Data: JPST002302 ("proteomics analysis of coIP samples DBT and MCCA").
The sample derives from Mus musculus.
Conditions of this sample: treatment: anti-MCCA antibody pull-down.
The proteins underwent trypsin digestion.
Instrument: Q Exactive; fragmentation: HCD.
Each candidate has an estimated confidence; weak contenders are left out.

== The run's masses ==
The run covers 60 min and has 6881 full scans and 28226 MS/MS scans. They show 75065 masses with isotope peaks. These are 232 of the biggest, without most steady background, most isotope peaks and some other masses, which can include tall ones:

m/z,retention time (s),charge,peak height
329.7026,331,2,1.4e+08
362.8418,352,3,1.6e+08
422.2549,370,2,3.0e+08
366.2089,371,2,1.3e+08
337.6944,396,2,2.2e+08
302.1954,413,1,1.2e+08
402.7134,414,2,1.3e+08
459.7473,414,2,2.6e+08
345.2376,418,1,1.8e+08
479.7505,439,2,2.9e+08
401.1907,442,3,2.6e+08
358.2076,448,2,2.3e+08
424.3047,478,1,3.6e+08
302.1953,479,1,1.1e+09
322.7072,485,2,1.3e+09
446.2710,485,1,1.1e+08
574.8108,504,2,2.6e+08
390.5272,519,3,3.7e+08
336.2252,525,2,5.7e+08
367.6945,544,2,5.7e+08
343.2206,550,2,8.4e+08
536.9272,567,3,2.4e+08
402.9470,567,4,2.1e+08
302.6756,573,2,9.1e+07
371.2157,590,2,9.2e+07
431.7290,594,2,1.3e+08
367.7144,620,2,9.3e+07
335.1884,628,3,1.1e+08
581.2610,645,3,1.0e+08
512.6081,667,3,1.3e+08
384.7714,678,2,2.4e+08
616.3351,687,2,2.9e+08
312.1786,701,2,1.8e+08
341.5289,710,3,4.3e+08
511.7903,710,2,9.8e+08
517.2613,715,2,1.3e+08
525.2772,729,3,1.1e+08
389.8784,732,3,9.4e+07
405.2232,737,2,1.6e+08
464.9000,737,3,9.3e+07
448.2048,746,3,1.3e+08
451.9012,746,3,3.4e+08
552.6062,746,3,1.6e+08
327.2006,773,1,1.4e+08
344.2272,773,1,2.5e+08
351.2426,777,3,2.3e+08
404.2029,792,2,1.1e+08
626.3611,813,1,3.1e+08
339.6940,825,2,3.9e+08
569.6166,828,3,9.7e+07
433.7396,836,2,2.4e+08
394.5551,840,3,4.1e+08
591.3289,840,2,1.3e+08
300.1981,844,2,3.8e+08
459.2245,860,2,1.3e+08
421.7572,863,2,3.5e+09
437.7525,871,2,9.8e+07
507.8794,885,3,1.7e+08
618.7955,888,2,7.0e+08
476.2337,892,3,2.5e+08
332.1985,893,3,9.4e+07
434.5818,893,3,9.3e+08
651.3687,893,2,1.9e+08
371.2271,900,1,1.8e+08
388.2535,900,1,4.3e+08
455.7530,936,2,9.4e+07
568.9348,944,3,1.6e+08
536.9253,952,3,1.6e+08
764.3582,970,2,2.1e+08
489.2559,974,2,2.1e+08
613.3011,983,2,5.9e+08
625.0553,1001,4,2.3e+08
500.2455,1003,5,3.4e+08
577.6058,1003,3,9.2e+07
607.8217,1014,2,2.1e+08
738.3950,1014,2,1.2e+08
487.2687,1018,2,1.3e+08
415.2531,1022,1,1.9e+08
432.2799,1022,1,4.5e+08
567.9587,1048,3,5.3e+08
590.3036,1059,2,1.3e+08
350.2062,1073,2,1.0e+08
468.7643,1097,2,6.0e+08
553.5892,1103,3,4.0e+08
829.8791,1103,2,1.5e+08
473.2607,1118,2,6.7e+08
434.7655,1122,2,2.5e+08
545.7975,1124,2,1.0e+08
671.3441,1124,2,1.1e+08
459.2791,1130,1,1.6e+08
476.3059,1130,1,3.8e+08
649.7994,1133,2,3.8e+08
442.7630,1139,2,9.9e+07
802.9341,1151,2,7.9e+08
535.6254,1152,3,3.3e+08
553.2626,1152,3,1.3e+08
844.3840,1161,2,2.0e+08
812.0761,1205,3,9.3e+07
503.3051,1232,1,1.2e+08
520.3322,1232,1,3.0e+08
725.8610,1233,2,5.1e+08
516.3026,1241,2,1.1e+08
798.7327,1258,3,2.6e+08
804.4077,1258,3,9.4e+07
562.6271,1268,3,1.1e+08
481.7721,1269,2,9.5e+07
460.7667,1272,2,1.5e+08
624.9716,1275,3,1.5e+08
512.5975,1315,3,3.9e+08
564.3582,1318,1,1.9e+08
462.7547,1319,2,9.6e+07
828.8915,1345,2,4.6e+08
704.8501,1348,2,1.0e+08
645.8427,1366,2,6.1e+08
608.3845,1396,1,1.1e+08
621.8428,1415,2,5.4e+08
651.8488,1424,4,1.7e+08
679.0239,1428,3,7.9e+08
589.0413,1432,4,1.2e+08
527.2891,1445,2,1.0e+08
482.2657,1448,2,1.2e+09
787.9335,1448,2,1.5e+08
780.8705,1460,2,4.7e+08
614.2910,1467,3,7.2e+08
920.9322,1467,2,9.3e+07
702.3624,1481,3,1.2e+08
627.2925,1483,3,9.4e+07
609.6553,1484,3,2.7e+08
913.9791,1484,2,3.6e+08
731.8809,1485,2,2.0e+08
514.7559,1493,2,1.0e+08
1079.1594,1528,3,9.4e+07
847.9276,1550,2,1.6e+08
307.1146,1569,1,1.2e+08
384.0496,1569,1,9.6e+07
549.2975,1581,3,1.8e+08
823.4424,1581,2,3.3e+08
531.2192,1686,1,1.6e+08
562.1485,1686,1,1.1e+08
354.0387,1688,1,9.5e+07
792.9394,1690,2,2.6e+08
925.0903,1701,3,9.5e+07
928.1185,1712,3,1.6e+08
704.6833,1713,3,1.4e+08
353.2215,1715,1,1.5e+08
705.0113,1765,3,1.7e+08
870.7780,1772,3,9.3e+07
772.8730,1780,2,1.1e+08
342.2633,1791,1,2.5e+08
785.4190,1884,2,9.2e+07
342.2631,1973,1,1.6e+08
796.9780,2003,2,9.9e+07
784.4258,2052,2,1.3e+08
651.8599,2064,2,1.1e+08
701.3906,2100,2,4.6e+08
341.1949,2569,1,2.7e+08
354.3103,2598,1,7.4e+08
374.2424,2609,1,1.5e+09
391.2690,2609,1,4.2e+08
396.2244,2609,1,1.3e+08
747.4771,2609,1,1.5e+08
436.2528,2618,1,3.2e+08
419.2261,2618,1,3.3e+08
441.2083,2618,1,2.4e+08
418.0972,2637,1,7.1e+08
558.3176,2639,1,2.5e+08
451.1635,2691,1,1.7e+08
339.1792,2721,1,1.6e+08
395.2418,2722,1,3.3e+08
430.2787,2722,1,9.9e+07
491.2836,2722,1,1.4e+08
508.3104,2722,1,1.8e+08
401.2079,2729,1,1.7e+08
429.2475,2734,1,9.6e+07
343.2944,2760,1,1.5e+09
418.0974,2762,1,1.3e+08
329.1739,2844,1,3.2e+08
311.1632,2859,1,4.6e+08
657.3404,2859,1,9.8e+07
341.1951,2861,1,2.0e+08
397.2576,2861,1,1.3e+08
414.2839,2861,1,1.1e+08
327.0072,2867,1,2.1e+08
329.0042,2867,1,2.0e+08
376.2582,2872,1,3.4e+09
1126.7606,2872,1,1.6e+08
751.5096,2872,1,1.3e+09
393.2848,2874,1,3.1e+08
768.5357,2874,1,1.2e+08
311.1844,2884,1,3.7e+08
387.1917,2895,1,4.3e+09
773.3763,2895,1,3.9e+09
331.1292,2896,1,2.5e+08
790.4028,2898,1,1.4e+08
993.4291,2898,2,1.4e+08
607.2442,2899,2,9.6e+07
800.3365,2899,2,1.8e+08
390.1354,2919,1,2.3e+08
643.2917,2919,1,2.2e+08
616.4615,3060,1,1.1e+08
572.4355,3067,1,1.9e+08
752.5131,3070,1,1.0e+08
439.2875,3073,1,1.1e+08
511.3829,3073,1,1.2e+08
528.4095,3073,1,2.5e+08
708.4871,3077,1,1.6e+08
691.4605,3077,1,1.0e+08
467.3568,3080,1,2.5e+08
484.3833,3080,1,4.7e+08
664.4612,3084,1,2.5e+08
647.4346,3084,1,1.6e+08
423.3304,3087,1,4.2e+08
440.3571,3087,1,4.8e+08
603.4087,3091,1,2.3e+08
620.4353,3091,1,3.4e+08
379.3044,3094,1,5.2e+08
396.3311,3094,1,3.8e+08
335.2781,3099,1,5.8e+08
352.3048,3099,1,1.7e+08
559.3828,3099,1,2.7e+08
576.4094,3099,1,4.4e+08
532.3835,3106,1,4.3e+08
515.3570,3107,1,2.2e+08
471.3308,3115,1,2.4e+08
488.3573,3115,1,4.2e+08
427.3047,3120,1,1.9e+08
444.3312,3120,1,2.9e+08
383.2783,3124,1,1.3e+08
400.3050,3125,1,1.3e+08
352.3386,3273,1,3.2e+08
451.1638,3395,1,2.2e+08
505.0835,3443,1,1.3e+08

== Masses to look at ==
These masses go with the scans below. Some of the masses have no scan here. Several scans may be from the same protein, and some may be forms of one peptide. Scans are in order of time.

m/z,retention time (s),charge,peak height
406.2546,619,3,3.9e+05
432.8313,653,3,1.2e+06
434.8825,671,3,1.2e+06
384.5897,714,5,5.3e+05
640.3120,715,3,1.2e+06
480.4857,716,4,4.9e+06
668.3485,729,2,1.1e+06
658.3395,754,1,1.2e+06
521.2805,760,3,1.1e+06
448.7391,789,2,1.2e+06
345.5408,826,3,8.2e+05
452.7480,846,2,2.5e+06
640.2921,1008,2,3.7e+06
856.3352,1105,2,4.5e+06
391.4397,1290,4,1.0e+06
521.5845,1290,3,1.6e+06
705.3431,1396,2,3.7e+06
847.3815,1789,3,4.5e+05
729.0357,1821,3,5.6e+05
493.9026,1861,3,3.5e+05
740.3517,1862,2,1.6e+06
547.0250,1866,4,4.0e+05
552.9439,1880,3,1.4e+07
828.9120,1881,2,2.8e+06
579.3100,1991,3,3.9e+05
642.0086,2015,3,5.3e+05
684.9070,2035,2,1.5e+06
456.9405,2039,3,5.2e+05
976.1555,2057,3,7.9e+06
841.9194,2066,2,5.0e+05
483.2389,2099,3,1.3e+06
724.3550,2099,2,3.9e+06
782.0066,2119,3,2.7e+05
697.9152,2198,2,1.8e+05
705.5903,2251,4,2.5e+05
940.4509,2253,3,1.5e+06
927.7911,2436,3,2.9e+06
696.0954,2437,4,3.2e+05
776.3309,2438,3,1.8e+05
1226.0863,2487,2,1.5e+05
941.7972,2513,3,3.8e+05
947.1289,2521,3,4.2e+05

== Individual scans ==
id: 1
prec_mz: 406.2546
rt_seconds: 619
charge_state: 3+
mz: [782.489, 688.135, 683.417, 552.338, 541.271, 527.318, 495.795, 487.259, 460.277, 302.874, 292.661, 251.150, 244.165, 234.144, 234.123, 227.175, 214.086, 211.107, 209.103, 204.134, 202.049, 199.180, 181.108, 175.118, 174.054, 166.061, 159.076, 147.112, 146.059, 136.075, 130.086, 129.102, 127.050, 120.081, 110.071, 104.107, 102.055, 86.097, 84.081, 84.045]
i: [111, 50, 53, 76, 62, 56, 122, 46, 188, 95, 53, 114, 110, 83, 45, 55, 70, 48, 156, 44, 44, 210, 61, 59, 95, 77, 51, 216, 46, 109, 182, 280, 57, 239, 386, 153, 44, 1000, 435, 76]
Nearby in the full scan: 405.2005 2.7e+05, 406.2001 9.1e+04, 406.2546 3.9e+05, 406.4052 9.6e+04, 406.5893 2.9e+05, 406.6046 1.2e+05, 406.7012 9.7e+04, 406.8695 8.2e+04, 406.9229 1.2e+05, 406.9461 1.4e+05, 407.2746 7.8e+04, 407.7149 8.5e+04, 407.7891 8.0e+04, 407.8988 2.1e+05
Best candidate: LLAHVRPPVSK [0.99]
Ion assignments:
86.097: imm L/I
84.081: imm K-NH3
110.071: imm H
129.102: y1-H2O
147.112: y1
199.180: a2
460.277: y8^2+
130.086: y1-NH3
209.103: internal AH
495.795: y9^2+
782.489: y7
234.144: y2
552.338: y10^2+
181.108: internal AH-CO
527.318: y5
227.175: b2
683.417: y6

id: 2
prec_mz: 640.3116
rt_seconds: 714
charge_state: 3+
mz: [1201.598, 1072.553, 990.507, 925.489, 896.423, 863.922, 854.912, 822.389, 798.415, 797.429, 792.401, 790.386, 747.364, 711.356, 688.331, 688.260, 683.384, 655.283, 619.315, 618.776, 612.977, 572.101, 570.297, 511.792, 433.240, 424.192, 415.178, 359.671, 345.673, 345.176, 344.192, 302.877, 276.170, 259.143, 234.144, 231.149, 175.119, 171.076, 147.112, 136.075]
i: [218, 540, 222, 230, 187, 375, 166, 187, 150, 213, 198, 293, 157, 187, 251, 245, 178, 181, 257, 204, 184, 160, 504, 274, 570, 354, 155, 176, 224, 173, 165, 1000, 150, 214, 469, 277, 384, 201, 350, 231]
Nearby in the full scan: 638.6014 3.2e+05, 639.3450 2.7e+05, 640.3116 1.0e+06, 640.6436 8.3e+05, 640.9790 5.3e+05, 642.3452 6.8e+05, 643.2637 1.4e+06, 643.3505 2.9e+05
Best candidate: KFSAM(+15.99)HEFQNLHAQSK [0.99]
Ion assignments:
433.240: y4
1072.553: y9
570.297: y5
234.144: y2
424.192: b7^2+
147.112: y1
790.386: y14-CH4SO^2+
925.489: y8
1201.598: y10
259.143: b2-NH3
797.429: y7
618.776: b10^2+
822.389: y14^2+
683.384: y6
359.671: b6^2+
345.176: y3-NH3
344.192: y3-H2O
276.170: b2

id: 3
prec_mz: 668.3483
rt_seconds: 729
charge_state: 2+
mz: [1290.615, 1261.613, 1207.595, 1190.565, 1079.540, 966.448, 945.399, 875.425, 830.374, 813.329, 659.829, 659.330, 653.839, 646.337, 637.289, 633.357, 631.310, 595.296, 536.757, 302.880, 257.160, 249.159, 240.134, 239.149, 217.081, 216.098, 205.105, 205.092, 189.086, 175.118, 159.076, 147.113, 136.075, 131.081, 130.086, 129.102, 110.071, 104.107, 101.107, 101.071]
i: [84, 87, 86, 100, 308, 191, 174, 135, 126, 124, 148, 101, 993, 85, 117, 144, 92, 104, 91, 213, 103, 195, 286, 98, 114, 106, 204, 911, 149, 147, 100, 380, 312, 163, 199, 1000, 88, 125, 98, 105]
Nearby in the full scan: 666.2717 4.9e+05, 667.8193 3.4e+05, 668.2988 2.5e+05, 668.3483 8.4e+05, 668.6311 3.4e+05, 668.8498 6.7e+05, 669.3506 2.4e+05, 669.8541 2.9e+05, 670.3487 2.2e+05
Best candidate: KQLW(+31.99)DTANTVK [0.90]
Ion assignments:
129.102: y1-H2O
147.113: y1
1079.540: y9
240.134: b2-NH3
130.086: y1-NH3
966.448: y8
659.829: prec-NH3^2+
633.357: y6
875.425: b7
101.071: imm Q
595.296: b10^2+
257.160: b2
1190.565: y10-NH3
101.107: a1
239.149: b2-H2O
536.757: b9-H2O^2+
1207.595: y10

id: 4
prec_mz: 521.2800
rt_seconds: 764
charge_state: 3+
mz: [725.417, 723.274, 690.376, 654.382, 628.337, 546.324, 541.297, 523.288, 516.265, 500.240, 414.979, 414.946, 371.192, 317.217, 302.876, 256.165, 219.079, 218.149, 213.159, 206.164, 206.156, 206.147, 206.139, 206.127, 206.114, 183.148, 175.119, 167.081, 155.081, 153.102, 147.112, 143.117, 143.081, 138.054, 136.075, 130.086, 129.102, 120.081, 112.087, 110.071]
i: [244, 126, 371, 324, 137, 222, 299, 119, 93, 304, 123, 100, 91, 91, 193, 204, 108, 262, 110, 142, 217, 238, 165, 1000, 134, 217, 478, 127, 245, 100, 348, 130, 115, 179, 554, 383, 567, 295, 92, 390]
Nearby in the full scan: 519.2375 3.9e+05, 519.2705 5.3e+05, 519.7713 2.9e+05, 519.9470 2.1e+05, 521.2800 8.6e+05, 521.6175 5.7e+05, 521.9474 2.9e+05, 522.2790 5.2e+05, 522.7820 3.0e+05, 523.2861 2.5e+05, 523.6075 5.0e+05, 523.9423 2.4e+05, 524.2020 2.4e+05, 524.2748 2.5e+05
Best candidate: (+26.02)-KSEIGIAM(+15.99)GSGTAVAK [0.65]; alternatively none of these [0.35]
Ion assignments:
129.102: y1-H2O
130.086: y1-NH3
690.376: y8
147.112: y1
654.382: b6
500.240: b10-NH3^2+
541.297: b5
218.149: y2
725.417: b7
546.324: y6
523.288: b5-H2O
317.217: y3
371.192: b3

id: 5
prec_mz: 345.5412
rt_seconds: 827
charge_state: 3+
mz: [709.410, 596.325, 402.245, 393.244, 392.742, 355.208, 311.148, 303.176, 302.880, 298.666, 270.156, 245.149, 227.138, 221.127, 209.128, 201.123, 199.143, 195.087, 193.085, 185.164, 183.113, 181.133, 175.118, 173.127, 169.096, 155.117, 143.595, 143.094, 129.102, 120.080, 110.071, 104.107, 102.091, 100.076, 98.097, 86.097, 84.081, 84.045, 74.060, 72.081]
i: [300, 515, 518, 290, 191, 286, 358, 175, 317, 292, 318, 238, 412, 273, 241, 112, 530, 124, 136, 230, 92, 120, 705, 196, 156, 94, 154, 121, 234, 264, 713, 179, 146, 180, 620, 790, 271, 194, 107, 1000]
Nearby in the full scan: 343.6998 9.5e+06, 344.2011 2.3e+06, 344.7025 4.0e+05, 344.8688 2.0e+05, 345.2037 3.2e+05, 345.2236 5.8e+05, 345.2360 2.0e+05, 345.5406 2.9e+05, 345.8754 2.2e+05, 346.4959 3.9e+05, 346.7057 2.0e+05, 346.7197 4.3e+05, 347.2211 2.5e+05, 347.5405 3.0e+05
Best candidate: (+26.02)-VTVLGHVQR [0.80]; alternatively none of these [0.20]
Ion assignments:
72.081: imm V
86.097: imm L/I
110.071: imm H
175.118: y1
98.097: a1
199.143: a2
402.245: y3
596.325: y5
227.138: b2
270.156: y4^2+
709.410: y6
298.666: y5^2+
355.208: y6^2+
209.128: b2-H2O
173.127: internal TV-CO
84.045: imm Q-NH3
303.176: y2
195.087: internal GH
201.123: internal TV
74.060: imm T
183.113: internal TV-H2O

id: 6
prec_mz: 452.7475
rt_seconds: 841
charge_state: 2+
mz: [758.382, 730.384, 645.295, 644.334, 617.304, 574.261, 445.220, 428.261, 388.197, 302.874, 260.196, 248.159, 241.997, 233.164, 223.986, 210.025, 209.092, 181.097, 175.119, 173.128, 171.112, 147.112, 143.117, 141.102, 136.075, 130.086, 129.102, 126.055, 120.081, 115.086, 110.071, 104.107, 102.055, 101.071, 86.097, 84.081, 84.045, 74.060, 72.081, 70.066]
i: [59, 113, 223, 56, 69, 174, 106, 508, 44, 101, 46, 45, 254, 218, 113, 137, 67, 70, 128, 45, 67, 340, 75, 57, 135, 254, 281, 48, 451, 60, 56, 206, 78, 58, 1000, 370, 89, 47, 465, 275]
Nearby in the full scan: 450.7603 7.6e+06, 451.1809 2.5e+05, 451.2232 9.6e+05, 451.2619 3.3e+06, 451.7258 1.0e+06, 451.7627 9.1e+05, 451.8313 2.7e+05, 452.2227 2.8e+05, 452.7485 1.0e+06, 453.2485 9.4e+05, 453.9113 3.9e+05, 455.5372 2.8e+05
Best candidate: (+26.02)-RFDEAIK [0.65]; alternatively none of these [0.35]
Ion assignments:
86.097: imm L/I
120.081: imm F
84.081: imm K-NH3
147.112: y1
129.102: y1-H2O
130.086: y1-NH3
645.295: b5
574.261: b4
730.384: a6
445.220: b3
84.045: imm E-H2O
102.055: imm E
617.304: a5
758.382: b6
260.196: y2

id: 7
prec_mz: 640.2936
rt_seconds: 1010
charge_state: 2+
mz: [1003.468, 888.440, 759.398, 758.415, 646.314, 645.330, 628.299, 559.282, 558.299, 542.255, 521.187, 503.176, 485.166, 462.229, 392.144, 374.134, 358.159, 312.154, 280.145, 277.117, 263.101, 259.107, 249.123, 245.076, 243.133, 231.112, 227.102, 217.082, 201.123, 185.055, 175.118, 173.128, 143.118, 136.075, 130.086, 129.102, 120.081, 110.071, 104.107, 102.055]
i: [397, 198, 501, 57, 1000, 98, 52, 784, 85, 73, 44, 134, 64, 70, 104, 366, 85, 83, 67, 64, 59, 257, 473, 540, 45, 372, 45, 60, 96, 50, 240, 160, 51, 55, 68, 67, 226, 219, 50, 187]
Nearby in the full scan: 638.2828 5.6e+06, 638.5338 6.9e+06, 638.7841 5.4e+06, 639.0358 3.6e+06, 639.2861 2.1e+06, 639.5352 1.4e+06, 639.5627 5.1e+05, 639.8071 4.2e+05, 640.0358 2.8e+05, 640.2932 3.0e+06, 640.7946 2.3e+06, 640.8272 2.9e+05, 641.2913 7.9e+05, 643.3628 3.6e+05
Best candidate: EFDELSPSAQ(+0.98)R [0.95]
Ion assignments:
646.314: y6
559.282: y5
245.076: internal DE
759.398: y7
249.123: a2
1003.468: y9
374.134: b3-H2O
259.107: b2-H2O
175.118: y1
120.081: imm F
888.440: y8
102.055: a1
173.128: internal LS-CO
503.176: b4-H2O
392.144: b3
201.123: internal LS
358.159: internal DEL
542.255: y5-NH3
462.229: y4
280.145: y5^2+
277.117: b2
217.082: internal DE-CO
263.101: internal FD
628.299: y6-H2O
243.133: internal EL
521.187: b4

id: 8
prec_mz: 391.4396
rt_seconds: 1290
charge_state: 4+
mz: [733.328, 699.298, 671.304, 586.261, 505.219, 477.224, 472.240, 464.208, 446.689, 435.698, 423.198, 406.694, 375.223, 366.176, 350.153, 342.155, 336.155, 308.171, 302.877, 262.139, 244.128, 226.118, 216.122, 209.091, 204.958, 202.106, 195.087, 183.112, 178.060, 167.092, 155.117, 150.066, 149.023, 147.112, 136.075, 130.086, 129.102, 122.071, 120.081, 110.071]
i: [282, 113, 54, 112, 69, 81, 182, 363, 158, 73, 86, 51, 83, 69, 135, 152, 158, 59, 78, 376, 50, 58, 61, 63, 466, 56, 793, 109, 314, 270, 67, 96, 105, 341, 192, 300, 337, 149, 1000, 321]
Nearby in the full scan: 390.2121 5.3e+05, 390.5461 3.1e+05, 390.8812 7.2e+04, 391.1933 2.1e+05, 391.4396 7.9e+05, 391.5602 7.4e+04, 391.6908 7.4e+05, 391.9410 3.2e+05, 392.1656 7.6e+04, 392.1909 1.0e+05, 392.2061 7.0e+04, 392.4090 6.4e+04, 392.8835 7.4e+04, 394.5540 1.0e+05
Best candidate: GHFYGHLDFNLDK [0.99]
Ion assignments:
120.081: imm F
195.087: b2
262.139: y2
464.208: b8^2+
147.112: y1
129.102: y1-H2O
110.071: imm H
130.086: y1-NH3
167.092: a2
136.075: imm Y
472.240: y4-NH3
342.155: b3
350.153: b6^2+
699.298: b6
423.198: internal GHLD
375.223: y3
477.224: a4
505.219: b4
366.176: internal HLD
308.171: internal GHL
671.304: a6
406.694: b7^2+
244.128: y2-H2O

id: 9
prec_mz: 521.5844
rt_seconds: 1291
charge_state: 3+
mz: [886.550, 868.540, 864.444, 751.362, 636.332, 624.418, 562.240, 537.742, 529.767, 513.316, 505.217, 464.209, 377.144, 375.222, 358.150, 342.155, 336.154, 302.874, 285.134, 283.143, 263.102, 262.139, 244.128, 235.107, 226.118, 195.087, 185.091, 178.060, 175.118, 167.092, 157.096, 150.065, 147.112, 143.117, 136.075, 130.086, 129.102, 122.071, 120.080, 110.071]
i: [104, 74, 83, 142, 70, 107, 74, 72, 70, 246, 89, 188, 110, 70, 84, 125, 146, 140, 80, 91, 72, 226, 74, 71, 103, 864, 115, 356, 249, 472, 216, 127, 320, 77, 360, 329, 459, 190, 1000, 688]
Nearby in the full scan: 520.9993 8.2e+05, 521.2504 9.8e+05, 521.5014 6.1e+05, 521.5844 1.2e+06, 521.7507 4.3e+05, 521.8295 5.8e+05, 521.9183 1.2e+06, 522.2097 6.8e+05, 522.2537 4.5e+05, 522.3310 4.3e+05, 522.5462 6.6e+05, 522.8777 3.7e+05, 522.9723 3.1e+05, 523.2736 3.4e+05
The same neutral mass as scan 8, at another charge and at about the same time. Recurring here: scan 8's b2, b3, b4, b8^2+, y1, y2 and y3.
Best candidate: GHFYGHLDFNLDK [0.99]
Ion assignments:
120.080: imm F
195.087: b2
110.071: imm H
167.092: a2
129.102: y1-H2O
136.075: imm Y
130.086: y1-NH3
147.112: y1
262.139: y2
464.209: b8^2+
751.362: y6
342.155: b3
377.144: internal DFN
505.217: b4
358.150: internal YGH
864.444: y7
285.134: internal HF
244.128: y2-H2O
562.240: b5
537.742: b9^2+
263.102: internal DF
235.107: internal DF-CO
636.332: y5
529.767: y9^2+
375.222: y3

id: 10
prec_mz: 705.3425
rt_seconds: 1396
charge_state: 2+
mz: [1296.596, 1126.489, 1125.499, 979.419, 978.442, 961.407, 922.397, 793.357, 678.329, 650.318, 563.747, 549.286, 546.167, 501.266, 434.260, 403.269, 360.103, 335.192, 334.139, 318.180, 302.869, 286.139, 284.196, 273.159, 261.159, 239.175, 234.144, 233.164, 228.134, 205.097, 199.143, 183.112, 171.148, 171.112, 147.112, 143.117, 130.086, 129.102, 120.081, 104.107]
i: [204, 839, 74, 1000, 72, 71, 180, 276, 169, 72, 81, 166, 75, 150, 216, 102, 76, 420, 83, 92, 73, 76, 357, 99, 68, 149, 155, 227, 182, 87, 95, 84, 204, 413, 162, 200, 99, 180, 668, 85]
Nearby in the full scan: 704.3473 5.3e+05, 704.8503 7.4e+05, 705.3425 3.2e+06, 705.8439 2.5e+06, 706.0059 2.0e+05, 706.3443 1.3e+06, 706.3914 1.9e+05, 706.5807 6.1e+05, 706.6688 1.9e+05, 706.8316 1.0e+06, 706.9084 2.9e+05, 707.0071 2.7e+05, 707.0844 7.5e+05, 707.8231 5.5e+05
Best candidate: IGIFGQ(+0.98)DEDVTSK [0.99]
Ion assignments:
979.419: y9
1126.489: y10
120.081: imm F
335.192: y3
171.112: b2
284.196: b3
793.357: y7
233.164: internal IF-CO
434.260: y4
1296.596: y12
143.117: a2
129.102: y1-H2O
922.397: y8
678.329: y6
549.286: y5
147.112: y1
234.144: y2
130.086: y1-NH3
318.180: internal GIF
205.097: internal FG
334.139: internal FGQ(+0.98)
563.747: y10^2+
360.103: internal DED
961.407: y9-H2O
261.159: internal IF

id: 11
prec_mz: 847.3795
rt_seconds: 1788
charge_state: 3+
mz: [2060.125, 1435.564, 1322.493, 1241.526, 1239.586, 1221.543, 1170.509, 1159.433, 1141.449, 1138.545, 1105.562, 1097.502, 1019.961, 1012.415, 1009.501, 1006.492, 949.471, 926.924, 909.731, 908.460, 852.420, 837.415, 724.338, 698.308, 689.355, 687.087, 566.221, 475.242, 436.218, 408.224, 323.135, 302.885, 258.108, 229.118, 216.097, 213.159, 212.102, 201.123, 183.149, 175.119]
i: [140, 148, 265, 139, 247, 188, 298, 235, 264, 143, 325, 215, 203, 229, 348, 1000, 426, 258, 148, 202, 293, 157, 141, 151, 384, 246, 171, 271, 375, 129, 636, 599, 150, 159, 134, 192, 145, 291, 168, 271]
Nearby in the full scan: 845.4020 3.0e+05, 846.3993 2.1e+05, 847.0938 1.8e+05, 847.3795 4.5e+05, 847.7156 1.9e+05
Best candidate: VTGDEWGDNYYLVGPYTEQGVR and a sodium ion in place of a proton (+21.982 Da), position not fixed by the fragments [0.90]
Ion assignments:
1006.492: y9
949.471: y8
689.355: y6
1105.562: y10
1170.509: y20^2+
852.420: y7
201.123: b2
475.242: y8^2+
175.119: y1
1322.493: b11
926.924: y16^2+
1159.433: b10
1019.961: y17^2+
213.159: internal LV
258.108: internal EQ
1435.564: b12

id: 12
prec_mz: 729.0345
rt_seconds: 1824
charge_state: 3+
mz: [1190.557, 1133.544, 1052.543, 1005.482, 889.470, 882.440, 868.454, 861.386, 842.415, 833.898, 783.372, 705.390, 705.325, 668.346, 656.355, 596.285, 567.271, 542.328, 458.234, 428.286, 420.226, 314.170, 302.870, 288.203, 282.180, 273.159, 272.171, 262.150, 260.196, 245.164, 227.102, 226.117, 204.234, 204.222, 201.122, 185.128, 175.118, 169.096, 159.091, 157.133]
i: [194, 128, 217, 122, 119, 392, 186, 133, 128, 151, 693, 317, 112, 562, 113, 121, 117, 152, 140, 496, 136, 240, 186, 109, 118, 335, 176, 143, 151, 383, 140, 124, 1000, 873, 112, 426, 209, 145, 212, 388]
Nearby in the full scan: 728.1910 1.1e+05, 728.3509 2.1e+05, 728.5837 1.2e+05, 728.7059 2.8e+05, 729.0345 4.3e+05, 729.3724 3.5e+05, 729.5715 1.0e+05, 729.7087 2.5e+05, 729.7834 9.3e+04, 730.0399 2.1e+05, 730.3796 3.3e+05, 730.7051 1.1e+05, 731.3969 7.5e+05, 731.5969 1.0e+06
Best candidate: (+26.02)-VFFVHEGYQGLVDGGEHIR [0.80]; alternatively none of these [0.20]
Ion assignments:
783.372: y7
668.346: y6
882.440: y8
245.164: a2
273.159: b2
1052.543: y10
175.118: y1
1190.557: b10
833.898: y15^2+
420.226: b3
842.415: b7
1133.544: b9
1005.482: b8
567.271: b9^2+
656.355: b5
288.203: y2

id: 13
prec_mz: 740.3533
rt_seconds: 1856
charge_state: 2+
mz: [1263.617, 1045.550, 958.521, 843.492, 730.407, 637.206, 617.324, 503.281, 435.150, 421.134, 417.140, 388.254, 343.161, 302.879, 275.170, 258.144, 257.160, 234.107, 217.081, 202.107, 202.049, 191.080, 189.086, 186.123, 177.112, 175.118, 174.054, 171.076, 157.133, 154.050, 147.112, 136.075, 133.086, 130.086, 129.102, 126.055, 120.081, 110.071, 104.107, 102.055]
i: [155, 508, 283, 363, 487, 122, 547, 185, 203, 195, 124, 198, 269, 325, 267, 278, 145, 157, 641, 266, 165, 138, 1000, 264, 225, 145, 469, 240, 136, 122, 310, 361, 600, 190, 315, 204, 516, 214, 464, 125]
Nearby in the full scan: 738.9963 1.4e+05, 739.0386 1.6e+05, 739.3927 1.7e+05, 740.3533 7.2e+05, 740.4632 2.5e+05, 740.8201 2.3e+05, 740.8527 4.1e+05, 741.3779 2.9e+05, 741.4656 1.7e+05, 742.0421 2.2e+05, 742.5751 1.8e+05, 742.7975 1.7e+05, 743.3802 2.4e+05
Best candidate: SEW(+31.99)SDLLNDLQK [0.90]
Ion assignments:
189.086: a2
217.081: b2
617.324: y5
1045.550: y9
730.407: y6
843.492: y7
129.102: y1-H2O
147.112: y1
958.521: y8
258.144: y2-NH3
343.161: internal LND
275.170: y2
435.150: b3
388.254: y3
421.134: internal W(+31.99)SD
130.086: y1-NH3
503.281: y4
1263.617: y10
257.160: y2-H2O
102.055: imm E
417.140: b3-H2O
637.206: b5

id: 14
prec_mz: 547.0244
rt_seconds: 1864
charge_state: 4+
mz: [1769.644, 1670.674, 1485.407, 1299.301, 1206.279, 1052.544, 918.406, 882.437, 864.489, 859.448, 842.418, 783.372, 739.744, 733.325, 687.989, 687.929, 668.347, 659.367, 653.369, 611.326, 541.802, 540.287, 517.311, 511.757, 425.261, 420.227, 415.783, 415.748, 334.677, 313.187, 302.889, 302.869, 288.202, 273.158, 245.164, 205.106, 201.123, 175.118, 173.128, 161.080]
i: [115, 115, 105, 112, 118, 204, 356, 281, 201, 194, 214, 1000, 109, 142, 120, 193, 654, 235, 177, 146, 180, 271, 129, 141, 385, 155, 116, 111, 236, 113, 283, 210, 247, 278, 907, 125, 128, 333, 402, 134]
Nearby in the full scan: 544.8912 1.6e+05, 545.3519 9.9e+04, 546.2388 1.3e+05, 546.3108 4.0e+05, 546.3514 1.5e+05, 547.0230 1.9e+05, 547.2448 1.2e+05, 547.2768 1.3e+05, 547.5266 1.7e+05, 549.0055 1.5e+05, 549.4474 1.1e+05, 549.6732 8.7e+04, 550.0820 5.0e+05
Best candidate: (+26.02)-VFFVHEGYQGLVDGGEHIR [0.85]; alternatively none of these [0.15]
Ion assignments:
783.372: y7
245.164: a2
668.347: y6
425.261: y3
175.118: y1
882.437: y8
273.158: b2
288.202: y2
334.677: y6^2+
842.418: b7
1052.544: y10
420.227: b3
611.326: y5

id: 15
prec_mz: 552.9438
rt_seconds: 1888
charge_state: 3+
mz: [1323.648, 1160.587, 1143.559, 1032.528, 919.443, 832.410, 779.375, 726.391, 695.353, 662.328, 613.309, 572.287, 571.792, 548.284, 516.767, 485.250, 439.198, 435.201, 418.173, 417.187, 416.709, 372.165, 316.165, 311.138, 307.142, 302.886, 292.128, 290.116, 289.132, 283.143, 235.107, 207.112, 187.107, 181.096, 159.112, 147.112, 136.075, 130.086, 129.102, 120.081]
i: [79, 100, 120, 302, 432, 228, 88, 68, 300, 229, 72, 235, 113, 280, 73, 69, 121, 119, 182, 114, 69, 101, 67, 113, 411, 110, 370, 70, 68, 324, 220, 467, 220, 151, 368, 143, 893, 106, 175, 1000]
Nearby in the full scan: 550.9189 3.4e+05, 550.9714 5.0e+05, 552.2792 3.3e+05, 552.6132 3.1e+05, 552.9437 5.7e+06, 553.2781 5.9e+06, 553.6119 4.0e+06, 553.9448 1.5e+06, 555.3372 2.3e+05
Best candidate: VSFYQLSHFLQC(+57.02)K [0.99]
Ion assignments:
120.081: imm F
136.075: imm Y
207.112: internal SF-CO
919.443: y7
307.142: y2
292.128: internal YQ
159.112: a2
283.143: internal FY-CO
1032.528: y8
695.353: y5
548.284: y4
572.287: y9-NH3^2+
662.328: y10^2+
832.410: y6
187.107: b2
235.107: internal SF
418.173: y3-NH3
129.102: y1-H2O
147.112: y1
439.198: internal FYQ
1143.559: y9-NH3
435.201: y3
417.187: y3-H2O
571.792: y9-H2O^2+
311.138: internal FY
130.086: y1-NH3
372.165: internal SHF
1160.587: y9
779.375: y12^2+
1323.648: y10
516.767: y8^2+
290.116: y2-NH3
485.250: internal LSHF
416.709: y6^2+
289.132: y2-H2O
316.165: b3-H2O

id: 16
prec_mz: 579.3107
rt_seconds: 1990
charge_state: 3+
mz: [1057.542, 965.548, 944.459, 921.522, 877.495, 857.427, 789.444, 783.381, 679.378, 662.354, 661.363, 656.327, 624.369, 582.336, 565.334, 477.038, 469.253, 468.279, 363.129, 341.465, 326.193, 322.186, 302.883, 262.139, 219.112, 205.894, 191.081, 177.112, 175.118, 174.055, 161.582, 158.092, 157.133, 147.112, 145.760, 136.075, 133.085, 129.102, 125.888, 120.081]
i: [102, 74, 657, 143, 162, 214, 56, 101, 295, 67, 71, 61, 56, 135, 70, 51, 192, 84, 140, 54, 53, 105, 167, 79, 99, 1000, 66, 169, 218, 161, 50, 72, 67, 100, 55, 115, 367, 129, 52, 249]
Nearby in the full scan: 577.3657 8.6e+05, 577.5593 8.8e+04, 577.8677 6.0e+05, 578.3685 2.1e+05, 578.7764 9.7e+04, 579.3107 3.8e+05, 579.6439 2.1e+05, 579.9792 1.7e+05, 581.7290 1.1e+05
Best candidate: NPKEPLISGW(+31.99)LFFR [0.90]
Ion assignments:
944.459: y7
679.378: b6
120.081: imm F
175.118: y1
857.427: y6
469.253: y3
363.129: internal SGW(+31.99)
582.336: y4
322.186: y2
1057.542: y8
783.381: y5-NH3
468.279: internal KEPL
158.092: y1-NH3
661.363: b6-H2O
565.334: internal PKEPL
662.354: b6-NH3

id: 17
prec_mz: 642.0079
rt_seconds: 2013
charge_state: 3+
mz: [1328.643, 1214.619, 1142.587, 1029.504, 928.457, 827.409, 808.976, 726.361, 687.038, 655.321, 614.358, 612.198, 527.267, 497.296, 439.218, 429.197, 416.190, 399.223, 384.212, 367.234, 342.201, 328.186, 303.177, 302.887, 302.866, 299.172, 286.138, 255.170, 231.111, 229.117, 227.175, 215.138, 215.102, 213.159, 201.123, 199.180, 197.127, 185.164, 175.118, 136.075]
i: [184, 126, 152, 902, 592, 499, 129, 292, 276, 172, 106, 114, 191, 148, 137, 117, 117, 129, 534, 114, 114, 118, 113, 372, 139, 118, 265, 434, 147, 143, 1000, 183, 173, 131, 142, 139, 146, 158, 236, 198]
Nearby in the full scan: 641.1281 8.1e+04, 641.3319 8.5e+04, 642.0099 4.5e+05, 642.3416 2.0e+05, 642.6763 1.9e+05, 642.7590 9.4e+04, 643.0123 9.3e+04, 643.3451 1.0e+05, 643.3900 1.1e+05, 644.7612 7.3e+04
Best candidate: (+42.01)-IVEIVDAITTTAQSHQR [0.85]; alternatively none of these [0.15]
Ion assignments:
227.175: a2
1029.504: y9
928.457: y8
384.212: b3
827.409: y7
255.170: b2
726.361: y6
286.138: internal VDA
175.118: y1
527.267: y4
1328.643: y12
215.138: internal IT
215.102: internal VD
655.321: y5
185.164: internal IV-CO
1142.587: y10
497.296: b4
197.127: internal IT-H2O
229.117: internal VE
201.123: internal VE-CO
213.159: internal IV
399.223: internal IVDA
328.186: internal IVD
342.201: internal VEI
303.177: y2

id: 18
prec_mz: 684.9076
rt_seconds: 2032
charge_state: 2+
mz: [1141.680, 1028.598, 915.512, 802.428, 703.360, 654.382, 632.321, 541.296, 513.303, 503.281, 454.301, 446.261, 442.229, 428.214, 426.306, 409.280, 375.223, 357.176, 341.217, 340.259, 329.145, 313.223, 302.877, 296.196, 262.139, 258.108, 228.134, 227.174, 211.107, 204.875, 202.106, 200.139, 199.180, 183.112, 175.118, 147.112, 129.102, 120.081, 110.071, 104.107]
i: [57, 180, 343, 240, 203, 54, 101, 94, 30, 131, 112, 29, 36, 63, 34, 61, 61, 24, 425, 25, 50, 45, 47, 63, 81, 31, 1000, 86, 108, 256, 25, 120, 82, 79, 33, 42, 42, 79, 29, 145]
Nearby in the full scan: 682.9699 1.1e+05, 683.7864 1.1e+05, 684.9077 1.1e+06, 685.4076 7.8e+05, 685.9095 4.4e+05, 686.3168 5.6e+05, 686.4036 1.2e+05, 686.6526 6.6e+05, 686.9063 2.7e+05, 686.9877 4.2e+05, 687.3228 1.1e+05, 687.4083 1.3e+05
Best candidate: LNIIIVAEGAIDK [0.99]
Ion assignments:
228.134: b2
341.217: b3
915.512: y9
802.428: y8
703.360: y7
1028.598: y10
503.281: y5
200.139: a2
454.301: b4
211.107: b2-NH3
632.321: y6
227.174: internal II
199.180: internal II-CO
262.139: y2
375.223: y3
1141.680: y11
329.145: internal AEGA
313.223: a3
129.102: y1-H2O
147.112: y1
426.306: a4
258.108: internal AEG
446.261: y4
340.259: internal III
357.176: internal VAEG

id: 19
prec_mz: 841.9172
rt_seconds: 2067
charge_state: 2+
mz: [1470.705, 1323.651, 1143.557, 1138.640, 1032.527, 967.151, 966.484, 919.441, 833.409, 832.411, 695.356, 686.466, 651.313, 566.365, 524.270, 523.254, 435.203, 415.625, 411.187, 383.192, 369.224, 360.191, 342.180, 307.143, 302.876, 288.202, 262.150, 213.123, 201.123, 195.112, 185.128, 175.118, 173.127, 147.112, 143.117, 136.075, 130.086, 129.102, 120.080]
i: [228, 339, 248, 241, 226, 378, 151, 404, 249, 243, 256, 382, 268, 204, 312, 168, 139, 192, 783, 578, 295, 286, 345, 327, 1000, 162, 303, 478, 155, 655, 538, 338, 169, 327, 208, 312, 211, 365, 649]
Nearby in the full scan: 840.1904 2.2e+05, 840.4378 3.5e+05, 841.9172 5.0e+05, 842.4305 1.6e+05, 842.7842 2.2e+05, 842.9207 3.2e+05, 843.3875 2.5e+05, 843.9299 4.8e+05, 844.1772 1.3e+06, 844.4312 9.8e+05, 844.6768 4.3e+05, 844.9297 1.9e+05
Against scan 15, the neutral mass is about 26.01 Da heavier. The peaks in common include scan 15's y1, y2, y3, y5, y6, y7, y8 and y10. Moved by the same mass: scan 15's b2 to 213.123.
Best candidate: (+26.02)-VSFYQLSHFLQC(+57.02)K [0.90]
Ion assignments:
195.112: b2-H2O
120.080: imm F
185.128: a2
213.123: b2
919.441: y7
129.102: y1-H2O
342.180: b3-H2O
1323.651: y10
147.112: y1
307.143: y2
136.075: imm Y
360.191: b3
651.313: b5
695.356: y5
833.409: prec-NH3^2+
1143.557: y9-NH3
832.411: y6
1470.705: y11
1032.527: y8
130.086: y1-NH3
173.127: internal LS-CO
523.254: b4
201.123: internal LS
435.203: y3

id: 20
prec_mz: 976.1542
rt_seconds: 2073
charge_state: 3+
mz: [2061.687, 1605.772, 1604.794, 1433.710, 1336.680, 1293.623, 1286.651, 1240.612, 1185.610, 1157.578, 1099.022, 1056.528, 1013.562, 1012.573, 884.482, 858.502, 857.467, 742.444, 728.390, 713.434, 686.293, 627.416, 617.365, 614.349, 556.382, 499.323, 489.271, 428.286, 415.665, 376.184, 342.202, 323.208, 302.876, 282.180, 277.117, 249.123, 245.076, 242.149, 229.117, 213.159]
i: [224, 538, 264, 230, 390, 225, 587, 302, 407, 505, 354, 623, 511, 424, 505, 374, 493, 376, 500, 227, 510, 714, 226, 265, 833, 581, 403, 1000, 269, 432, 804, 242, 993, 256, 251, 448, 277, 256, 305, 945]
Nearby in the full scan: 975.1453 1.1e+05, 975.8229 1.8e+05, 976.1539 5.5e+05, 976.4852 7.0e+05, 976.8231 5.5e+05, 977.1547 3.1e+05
Best candidate: IVEFLQSFDEITAM(+15.99)TGDGVN(+0.98)DAPALKK [0.99]
Ion assignments:
213.159: b2
556.382: y5
342.202: b3
627.416: y6
1286.651: y13
1605.772: y16
1013.562: y10
857.467: y8
376.184: internal VEF
1185.610: y12
489.271: b4
742.444: y7
1099.022: y21^2+
282.180: internal PAL

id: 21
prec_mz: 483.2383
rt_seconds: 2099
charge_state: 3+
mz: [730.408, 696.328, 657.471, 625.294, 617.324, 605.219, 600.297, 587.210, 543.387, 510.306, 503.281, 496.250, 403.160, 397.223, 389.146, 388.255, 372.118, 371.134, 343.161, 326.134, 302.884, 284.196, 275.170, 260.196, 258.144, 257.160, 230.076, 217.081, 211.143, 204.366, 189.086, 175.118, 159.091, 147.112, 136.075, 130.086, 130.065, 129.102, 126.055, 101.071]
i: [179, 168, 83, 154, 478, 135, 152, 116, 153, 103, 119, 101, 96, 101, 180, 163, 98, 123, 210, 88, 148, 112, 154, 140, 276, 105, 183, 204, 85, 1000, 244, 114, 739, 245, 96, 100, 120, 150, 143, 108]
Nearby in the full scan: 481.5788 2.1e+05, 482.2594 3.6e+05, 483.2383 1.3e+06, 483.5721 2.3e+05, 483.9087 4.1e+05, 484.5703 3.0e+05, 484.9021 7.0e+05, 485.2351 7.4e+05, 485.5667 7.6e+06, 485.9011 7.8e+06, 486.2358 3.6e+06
Against scan 13, the neutral mass is about 32.00 Da lighter. Shared peaks include scan 13's b2, y1, y2, y3, y4, y5 and y6. Moved by the same mass: that scan's b3 to 403.160, b5 to 605.219.
Best candidate: SEWSDLLNDLQK [0.99]
Ion assignments:
159.091: imm W
617.324: y5
258.144: y2-NH3
147.112: y1
189.086: a2
343.161: internal LND
217.081: b2
230.076: internal ND
389.146: internal WSD
730.408: y6
388.255: y3
275.170: y2
600.297: y5-NH3
129.102: y1-H2O
605.219: b5
371.134: internal WSD-H2O
503.281: y4
587.210: b5-H2O
101.071: imm Q
257.160: y2-H2O
130.086: y1-NH3
403.160: b3

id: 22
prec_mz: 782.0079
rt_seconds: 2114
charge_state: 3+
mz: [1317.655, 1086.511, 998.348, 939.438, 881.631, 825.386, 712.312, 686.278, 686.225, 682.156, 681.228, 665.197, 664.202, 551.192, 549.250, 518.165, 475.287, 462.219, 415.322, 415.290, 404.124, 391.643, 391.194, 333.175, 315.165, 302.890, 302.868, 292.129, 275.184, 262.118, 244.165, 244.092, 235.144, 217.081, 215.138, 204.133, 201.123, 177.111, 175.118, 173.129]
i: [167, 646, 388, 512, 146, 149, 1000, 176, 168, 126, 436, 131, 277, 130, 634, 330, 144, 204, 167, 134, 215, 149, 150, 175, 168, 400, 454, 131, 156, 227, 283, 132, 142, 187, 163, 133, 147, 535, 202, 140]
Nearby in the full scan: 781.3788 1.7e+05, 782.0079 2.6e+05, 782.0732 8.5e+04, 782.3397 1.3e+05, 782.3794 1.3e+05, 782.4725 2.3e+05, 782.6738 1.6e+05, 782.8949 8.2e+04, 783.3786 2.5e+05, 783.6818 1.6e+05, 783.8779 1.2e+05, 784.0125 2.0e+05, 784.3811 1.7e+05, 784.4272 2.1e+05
Best candidate: C(+57.02)NENYTTDFIFNLYSEEGK [0.99]
Ion assignments:
712.312: y6
1086.511: y9
549.250: y5
939.438: y8
681.228: b5
998.348: b8
518.165: b4
664.202: b5-NH3
262.118: internal FN
404.124: b3
462.219: y4
217.081: internal TD
333.175: y3
315.165: y3-H2O
391.194: internal NLY
204.133: y2
244.092: internal NE

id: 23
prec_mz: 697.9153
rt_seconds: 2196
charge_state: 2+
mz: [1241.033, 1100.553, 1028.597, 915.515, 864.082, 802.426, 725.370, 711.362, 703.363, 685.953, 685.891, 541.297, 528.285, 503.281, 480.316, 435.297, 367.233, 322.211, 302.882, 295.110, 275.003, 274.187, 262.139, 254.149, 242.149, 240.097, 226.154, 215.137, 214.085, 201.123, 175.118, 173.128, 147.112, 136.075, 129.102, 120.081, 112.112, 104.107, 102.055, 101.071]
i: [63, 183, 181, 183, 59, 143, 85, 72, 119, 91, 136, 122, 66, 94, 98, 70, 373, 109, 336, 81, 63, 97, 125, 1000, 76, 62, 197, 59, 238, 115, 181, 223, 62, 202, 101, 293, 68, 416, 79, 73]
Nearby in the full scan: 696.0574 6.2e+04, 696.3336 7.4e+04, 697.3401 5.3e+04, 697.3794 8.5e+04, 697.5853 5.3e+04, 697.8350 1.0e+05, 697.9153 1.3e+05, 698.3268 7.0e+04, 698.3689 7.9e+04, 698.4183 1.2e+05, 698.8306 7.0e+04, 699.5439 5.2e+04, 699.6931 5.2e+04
Compared with scan 18, this peptide measures about 26.02 Da heavier. Shared peaks include that scan's y1, y2, y5, y7, y8, y9 and y10. Moved by the same mass: that scan's b2 to 254.149, b3 to 367.233, b4 to 480.316.
Best candidate: (+26.02)-LNIIIVAEGAIDK [0.85]; alternatively none of these [0.15]
Ion assignments:
254.149: b2
367.233: b3
226.154: a2
915.515: y9
1028.597: y10
802.426: y8
262.139: y2
703.363: y7
129.102: y1-H2O
480.316: b4
503.281: y5
102.055: imm E
242.149: internal GAI
112.112: a1
147.112: y1

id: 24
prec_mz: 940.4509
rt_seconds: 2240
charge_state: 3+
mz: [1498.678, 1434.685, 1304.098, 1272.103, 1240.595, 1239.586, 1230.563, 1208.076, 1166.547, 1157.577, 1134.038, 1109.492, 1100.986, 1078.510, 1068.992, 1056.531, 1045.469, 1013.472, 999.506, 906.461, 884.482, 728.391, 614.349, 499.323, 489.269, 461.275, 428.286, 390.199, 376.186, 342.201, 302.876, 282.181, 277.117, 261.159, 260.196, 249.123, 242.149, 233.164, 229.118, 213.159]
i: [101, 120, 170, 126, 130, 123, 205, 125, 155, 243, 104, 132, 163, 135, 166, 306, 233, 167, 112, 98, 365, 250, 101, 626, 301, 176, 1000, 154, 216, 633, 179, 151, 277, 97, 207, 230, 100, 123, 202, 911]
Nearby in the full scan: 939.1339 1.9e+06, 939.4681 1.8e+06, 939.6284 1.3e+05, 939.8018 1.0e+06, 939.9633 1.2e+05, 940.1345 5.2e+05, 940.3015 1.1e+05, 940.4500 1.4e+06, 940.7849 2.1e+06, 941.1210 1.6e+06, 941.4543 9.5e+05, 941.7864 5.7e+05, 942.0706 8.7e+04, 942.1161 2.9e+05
Against scan 20, this peptide measures about 107.11 Da lighter. Recurring here: scan 20's b2, b3 and b4. Shifted by that mass, divided by the ion's charge: that scan's y21^2+ to 1045.469 (y20^2+ here).
Best candidate: IVEFLQSFDEITAM(+15.99)TGDGVNDAPALK + a sodium ion in place of a proton (+21.982 Da) (site open) [0.90]
Ion assignments:
428.286: y4
213.159: b2
342.201: b3
499.323: y5
884.482: y9
1056.531: y11
489.269: b4
277.117: internal EF
728.391: y7
1157.577: y12
1045.469: y20^2+
249.123: internal EF-CO
376.186: internal VEF
260.196: y2
1230.563: b10
229.118: internal VE
461.275: a4
1304.098: y24^2+
1013.472: y20-CH4SO^2+
1100.986: y21-NH3^2+
390.199: internal EFL
282.181: internal PAL
1109.492: y21^2+
1272.103: y24-CH4SO^2+
233.164: internal FL-CO
999.506: y10
614.349: y6
242.149: internal LQ
261.159: internal FL

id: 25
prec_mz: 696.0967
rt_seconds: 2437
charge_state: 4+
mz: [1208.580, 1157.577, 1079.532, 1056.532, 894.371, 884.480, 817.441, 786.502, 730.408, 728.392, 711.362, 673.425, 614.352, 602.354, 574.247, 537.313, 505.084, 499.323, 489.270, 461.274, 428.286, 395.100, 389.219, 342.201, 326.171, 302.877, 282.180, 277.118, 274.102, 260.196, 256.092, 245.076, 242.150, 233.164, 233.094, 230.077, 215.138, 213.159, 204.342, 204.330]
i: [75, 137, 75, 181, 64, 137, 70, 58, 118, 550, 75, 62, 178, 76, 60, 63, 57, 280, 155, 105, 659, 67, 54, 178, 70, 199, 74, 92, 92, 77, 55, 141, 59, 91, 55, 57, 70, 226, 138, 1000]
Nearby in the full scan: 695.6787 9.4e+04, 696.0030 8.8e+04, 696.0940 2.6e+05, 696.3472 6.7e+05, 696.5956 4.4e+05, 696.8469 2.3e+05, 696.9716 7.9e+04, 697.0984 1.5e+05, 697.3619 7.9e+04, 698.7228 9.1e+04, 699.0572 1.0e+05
Against scan 24, this peptide measures about 37.97 Da lighter. Shared peaks include scan 24's y2, y4, y5, y6, y7, y9, y11 and y12.
Best candidate: IVEFLQSFDEITAMTGDGVNDAPALK [0.99]
Ion assignments:
428.286: y4
728.392: y7
499.323: y5
213.159: b2
1056.532: y11
342.201: b3
614.352: y6
489.270: b4
245.076: internal DE
884.480: y9
1157.577: y12
730.408: b6
461.274: a4
277.118: internal EF
274.102: internal TGD
260.196: y2
602.354: b5
711.362: y7-NH3
1079.532: b9
1208.580: b10
282.180: internal PAL
215.138: internal IT
817.441: b7
242.150: internal LQ
230.077: internal ND
233.094: internal MT
256.092: internal TGD-H2O
389.219: internal FLQ

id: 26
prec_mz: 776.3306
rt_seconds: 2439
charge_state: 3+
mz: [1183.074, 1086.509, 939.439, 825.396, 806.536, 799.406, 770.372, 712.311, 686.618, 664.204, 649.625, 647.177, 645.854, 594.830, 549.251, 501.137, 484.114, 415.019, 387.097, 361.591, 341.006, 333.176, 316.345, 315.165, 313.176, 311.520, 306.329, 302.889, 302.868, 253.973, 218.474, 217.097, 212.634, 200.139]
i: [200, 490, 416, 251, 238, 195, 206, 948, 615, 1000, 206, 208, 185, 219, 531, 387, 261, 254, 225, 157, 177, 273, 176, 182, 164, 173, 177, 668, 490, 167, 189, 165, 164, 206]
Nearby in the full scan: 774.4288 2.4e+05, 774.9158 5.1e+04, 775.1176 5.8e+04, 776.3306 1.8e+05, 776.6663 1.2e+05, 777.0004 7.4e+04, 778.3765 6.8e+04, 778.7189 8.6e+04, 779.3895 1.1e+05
Compared with scan 22, this peptide measures about 17.03 Da lighter. Recurring here: scan 22's y3, y5, y6, y8 and y9. Shifted by that mass: scan 22's b3 to 387.097, b4 to 501.137, b5 to 664.204.
Best candidate: C(+57.02)N(-17.03)ENYTTDFIFNLYSEEGK [0.60]; alternatively C(+57.02)NEN(-17.03)YTTDFIFNLYSEEGK [0.15]; alternatively none of these [0.25]
Same sequence; the site is what is uncertain.
Ion assignments, taking the likeliest candidate:
664.204: b5
712.311: y6
549.251: y5
1086.509: y9
939.439: y8
501.137: b4
333.176: y3
484.114: b4-NH3
825.396: y7
387.097: b3
647.177: b5-NH3
315.165: y3-H2O

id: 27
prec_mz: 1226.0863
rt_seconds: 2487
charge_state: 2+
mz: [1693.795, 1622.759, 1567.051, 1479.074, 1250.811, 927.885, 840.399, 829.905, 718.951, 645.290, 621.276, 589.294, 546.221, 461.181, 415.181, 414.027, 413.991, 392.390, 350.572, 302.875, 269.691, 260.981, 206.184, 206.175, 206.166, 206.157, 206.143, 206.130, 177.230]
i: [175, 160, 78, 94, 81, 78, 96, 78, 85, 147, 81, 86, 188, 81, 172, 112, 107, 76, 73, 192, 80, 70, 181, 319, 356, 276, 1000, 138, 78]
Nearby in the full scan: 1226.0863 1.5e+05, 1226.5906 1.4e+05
Best candidate: (+26.02)-TASEMVLADDNFSTIVAAVEEGR [0.35]; alternatively none of these [0.65]
Ion assignments:
546.221: b5
1693.795: y16
415.181: b4
1622.759: y15
645.290: b6
589.294: y5

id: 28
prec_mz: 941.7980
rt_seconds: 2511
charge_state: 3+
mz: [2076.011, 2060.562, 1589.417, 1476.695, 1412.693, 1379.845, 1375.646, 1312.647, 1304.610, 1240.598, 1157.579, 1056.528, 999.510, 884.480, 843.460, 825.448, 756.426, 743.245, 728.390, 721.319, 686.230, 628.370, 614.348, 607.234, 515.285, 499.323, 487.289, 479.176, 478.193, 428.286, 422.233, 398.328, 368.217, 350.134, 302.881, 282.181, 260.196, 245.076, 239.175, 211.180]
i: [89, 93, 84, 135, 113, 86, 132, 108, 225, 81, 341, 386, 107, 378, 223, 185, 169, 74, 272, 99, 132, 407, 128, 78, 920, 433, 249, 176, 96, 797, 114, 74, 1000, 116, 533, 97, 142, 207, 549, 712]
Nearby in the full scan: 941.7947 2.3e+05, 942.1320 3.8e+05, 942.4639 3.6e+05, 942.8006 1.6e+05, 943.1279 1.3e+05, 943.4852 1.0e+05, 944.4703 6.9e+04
Against scan 24, the neutral mass is about 4.04 Da heavier. Recurring here: that scan's y4, y5, y6, y7, y9, y10, y11 and y12.
Best candidate: (+26.02)-IVEFLQSFDEITAM(+15.99)TGDGVNDAPALK [0.90]
Ion assignments:
368.217: b3
515.285: b4
428.286: y4
211.180: a2
239.175: b2
499.323: y5
628.370: b5
1056.528: y11
884.480: y9
1157.579: y12
728.390: y7
487.289: a4
1304.610: y13
843.460: b7
245.076: internal DE
825.448: b7-H2O
479.176: internal SFDE
756.426: b6
260.196: y2
1476.695: y15
1375.646: y14
614.348: y6
350.134: internal SFD
1412.693: y15-CH4SO
999.510: y10
282.181: internal PAL
478.193: internal QSFD

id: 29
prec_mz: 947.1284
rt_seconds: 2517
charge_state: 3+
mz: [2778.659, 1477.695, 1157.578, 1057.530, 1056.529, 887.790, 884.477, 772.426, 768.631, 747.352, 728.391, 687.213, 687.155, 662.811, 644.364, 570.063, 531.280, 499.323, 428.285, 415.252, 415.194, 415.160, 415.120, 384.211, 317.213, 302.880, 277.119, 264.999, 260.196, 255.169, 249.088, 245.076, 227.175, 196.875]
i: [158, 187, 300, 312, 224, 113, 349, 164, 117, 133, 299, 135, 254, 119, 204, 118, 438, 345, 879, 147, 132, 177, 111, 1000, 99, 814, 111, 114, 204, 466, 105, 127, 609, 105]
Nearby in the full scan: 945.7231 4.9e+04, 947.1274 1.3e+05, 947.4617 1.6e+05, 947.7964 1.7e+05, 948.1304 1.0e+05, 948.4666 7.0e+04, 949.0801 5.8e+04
Best candidate: (+42.01)-IVEFLQSFDEITAM(+15.99)TGDGVNDAPALK [0.40]; alternatively none of these [0.60]
Ion assignments:
384.211: b3
428.285: y4
227.175: a2
255.169: b2
531.280: b4
884.477: y9
499.323: y5
1157.578: y12
728.391: y7
1056.529: y11
260.196: y2
644.364: b5
772.426: b6
245.076: internal DE
277.119: internal EF
249.088: internal M(+15.99)T

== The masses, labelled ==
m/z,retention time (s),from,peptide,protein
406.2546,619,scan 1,LLAHVRPPVSK,Pfkm
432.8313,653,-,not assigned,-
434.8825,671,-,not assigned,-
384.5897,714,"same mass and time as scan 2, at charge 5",KFSAM(+15.99)HEFQNLHAQSK,Gys1
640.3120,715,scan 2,KFSAM(+15.99)HEFQNLHAQSK,Gys1
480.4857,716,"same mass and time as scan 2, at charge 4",KFSAM(+15.99)HEFQNLHAQSK,Gys1
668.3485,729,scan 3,KQLW(+31.99)DTANTVK,Gys1
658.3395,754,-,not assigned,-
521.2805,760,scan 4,(+26.02)-KSEIGIAM(+15.99)GSGTAVAK (uncertain),"Atp2a2, if the peptide is right"
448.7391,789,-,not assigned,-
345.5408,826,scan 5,(+26.02)-VTVLGHVQR (uncertain),"Pfkm (or a close relative), if the peptide is right"
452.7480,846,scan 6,(+26.02)-RFDEAIK (uncertain),"Pfkm, if the peptide is right"
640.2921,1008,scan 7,EFDELSPSAQ(+0.98)R,Atp2a2
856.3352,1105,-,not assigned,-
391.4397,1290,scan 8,GHFYGHLDFNLDK,Gys1
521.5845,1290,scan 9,GHFYGHLDFNLDK,Gys1
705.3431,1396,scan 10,IGIFGQ(+0.98)DEDVTSK,Atp2a2
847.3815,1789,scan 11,"VTGDEWGDNYYLVGPYTEQGVR and a sodium ion in place of a proton (+21.982 Da), position not fixed by the fragments",Gys1
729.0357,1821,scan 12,(+26.02)-VFFVHEGYQGLVDGGEHIR (uncertain),"Pfkm, if the peptide is right"
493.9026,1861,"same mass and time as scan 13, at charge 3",SEW(+31.99)SDLLNDLQK,Pfkm
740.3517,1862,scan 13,SEW(+31.99)SDLLNDLQK,Pfkm
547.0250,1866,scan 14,(+26.02)-VFFVHEGYQGLVDGGEHIR,Pfkm
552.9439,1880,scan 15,VSFYQLSHFLQC(+57.02)K,Atp2a2
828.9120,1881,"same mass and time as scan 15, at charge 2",VSFYQLSHFLQC(+57.02)K,Atp2a2
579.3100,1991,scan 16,NPKEPLISGW(+31.99)LFFR,Atp2a2
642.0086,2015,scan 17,(+42.01)-IVEIVDAITTTAQSHQR,Pfkm
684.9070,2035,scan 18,LNIIIVAEGAIDK,Pfkm
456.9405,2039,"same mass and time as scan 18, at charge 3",LNIIIVAEGAIDK,Pfkm
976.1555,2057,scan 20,IVEFLQSFDEITAM(+15.99)TGDGVN(+0.98)DAPALKK,Atp2a2
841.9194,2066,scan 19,(+26.02)-VSFYQLSHFLQC(+57.02)K,Atp2a2
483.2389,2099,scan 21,SEWSDLLNDLQK,Pfkm
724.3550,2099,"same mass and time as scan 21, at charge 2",SEWSDLLNDLQK,Pfkm
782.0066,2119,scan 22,C(+57.02)NENYTTDFIFNLYSEEGK,Pfkm
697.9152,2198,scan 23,(+26.02)-LNIIIVAEGAIDK,Pfkm
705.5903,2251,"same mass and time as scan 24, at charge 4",IVEFLQSFDEITAM(+15.99)TGDGVNDAPALK + a sodium ion in place of a proton (+21.982 Da) (site open),Atp2a2
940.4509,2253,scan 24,IVEFLQSFDEITAM(+15.99)TGDGVNDAPALK with a sodium ion in place of a proton (+21.982 Da); the site is not settled,Atp2a2
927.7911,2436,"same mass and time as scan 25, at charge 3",IVEFLQSFDEITAMTGDGVNDAPALK,Atp2a2
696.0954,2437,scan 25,IVEFLQSFDEITAMTGDGVNDAPALK,Atp2a2
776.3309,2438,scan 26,C(+57.02)N(-17.03)ENYTTDFIFNLYSEEGK (uncertain),"Pfkm, if the peptide is right"
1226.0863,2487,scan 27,(+26.02)-TASEMVLADDNFSTIVAAVEEGR (only a guess),"Atp2a2 (or a close relative), if the peptide is right"
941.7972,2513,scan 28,(+26.02)-IVEFLQSFDEITAM(+15.99)TGDGVNDAPALK,Atp2a2
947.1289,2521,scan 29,(+42.01)-IVEFLQSFDEITAM(+15.99)TGDGVNDAPALK (only a guess),"Atp2a2, if the peptide is right"

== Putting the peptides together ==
- Scans 1, 13, 14, 17, 18, 21, 22 and 23: 6 peptides of ATP-dependent 6-phosphofructokinase, muscle type (Pfkm, P47857). These scans cover residues 48-66, 130-141, 185-201, 257-269, 387-397 and 631-649 of its 780 residues. Scans 5, 6, 12 and 26 may belong here too.
- Scans 2, 3, 8, 9 and 11: 4 peptides of Glycogen [starch] synthase, muscle (Gys1, Q9Z1E4). These scans cover residues 53-74, 286-301, 310-322 and 387-397 of its 738 residues.
- Scans 7, 10, 15, 16, 19, 20, 24, 25 and 28: 6 peptides of Sarcoplasmic/endoplasmic reticulum calcium ATPase 2 (Atp2a2, O55143). These scans cover residues 638-650, 656-666, 686-712, 822-835 and 864-876 of its 1044 residues. Scans 4, 27 and 29 may belong here too.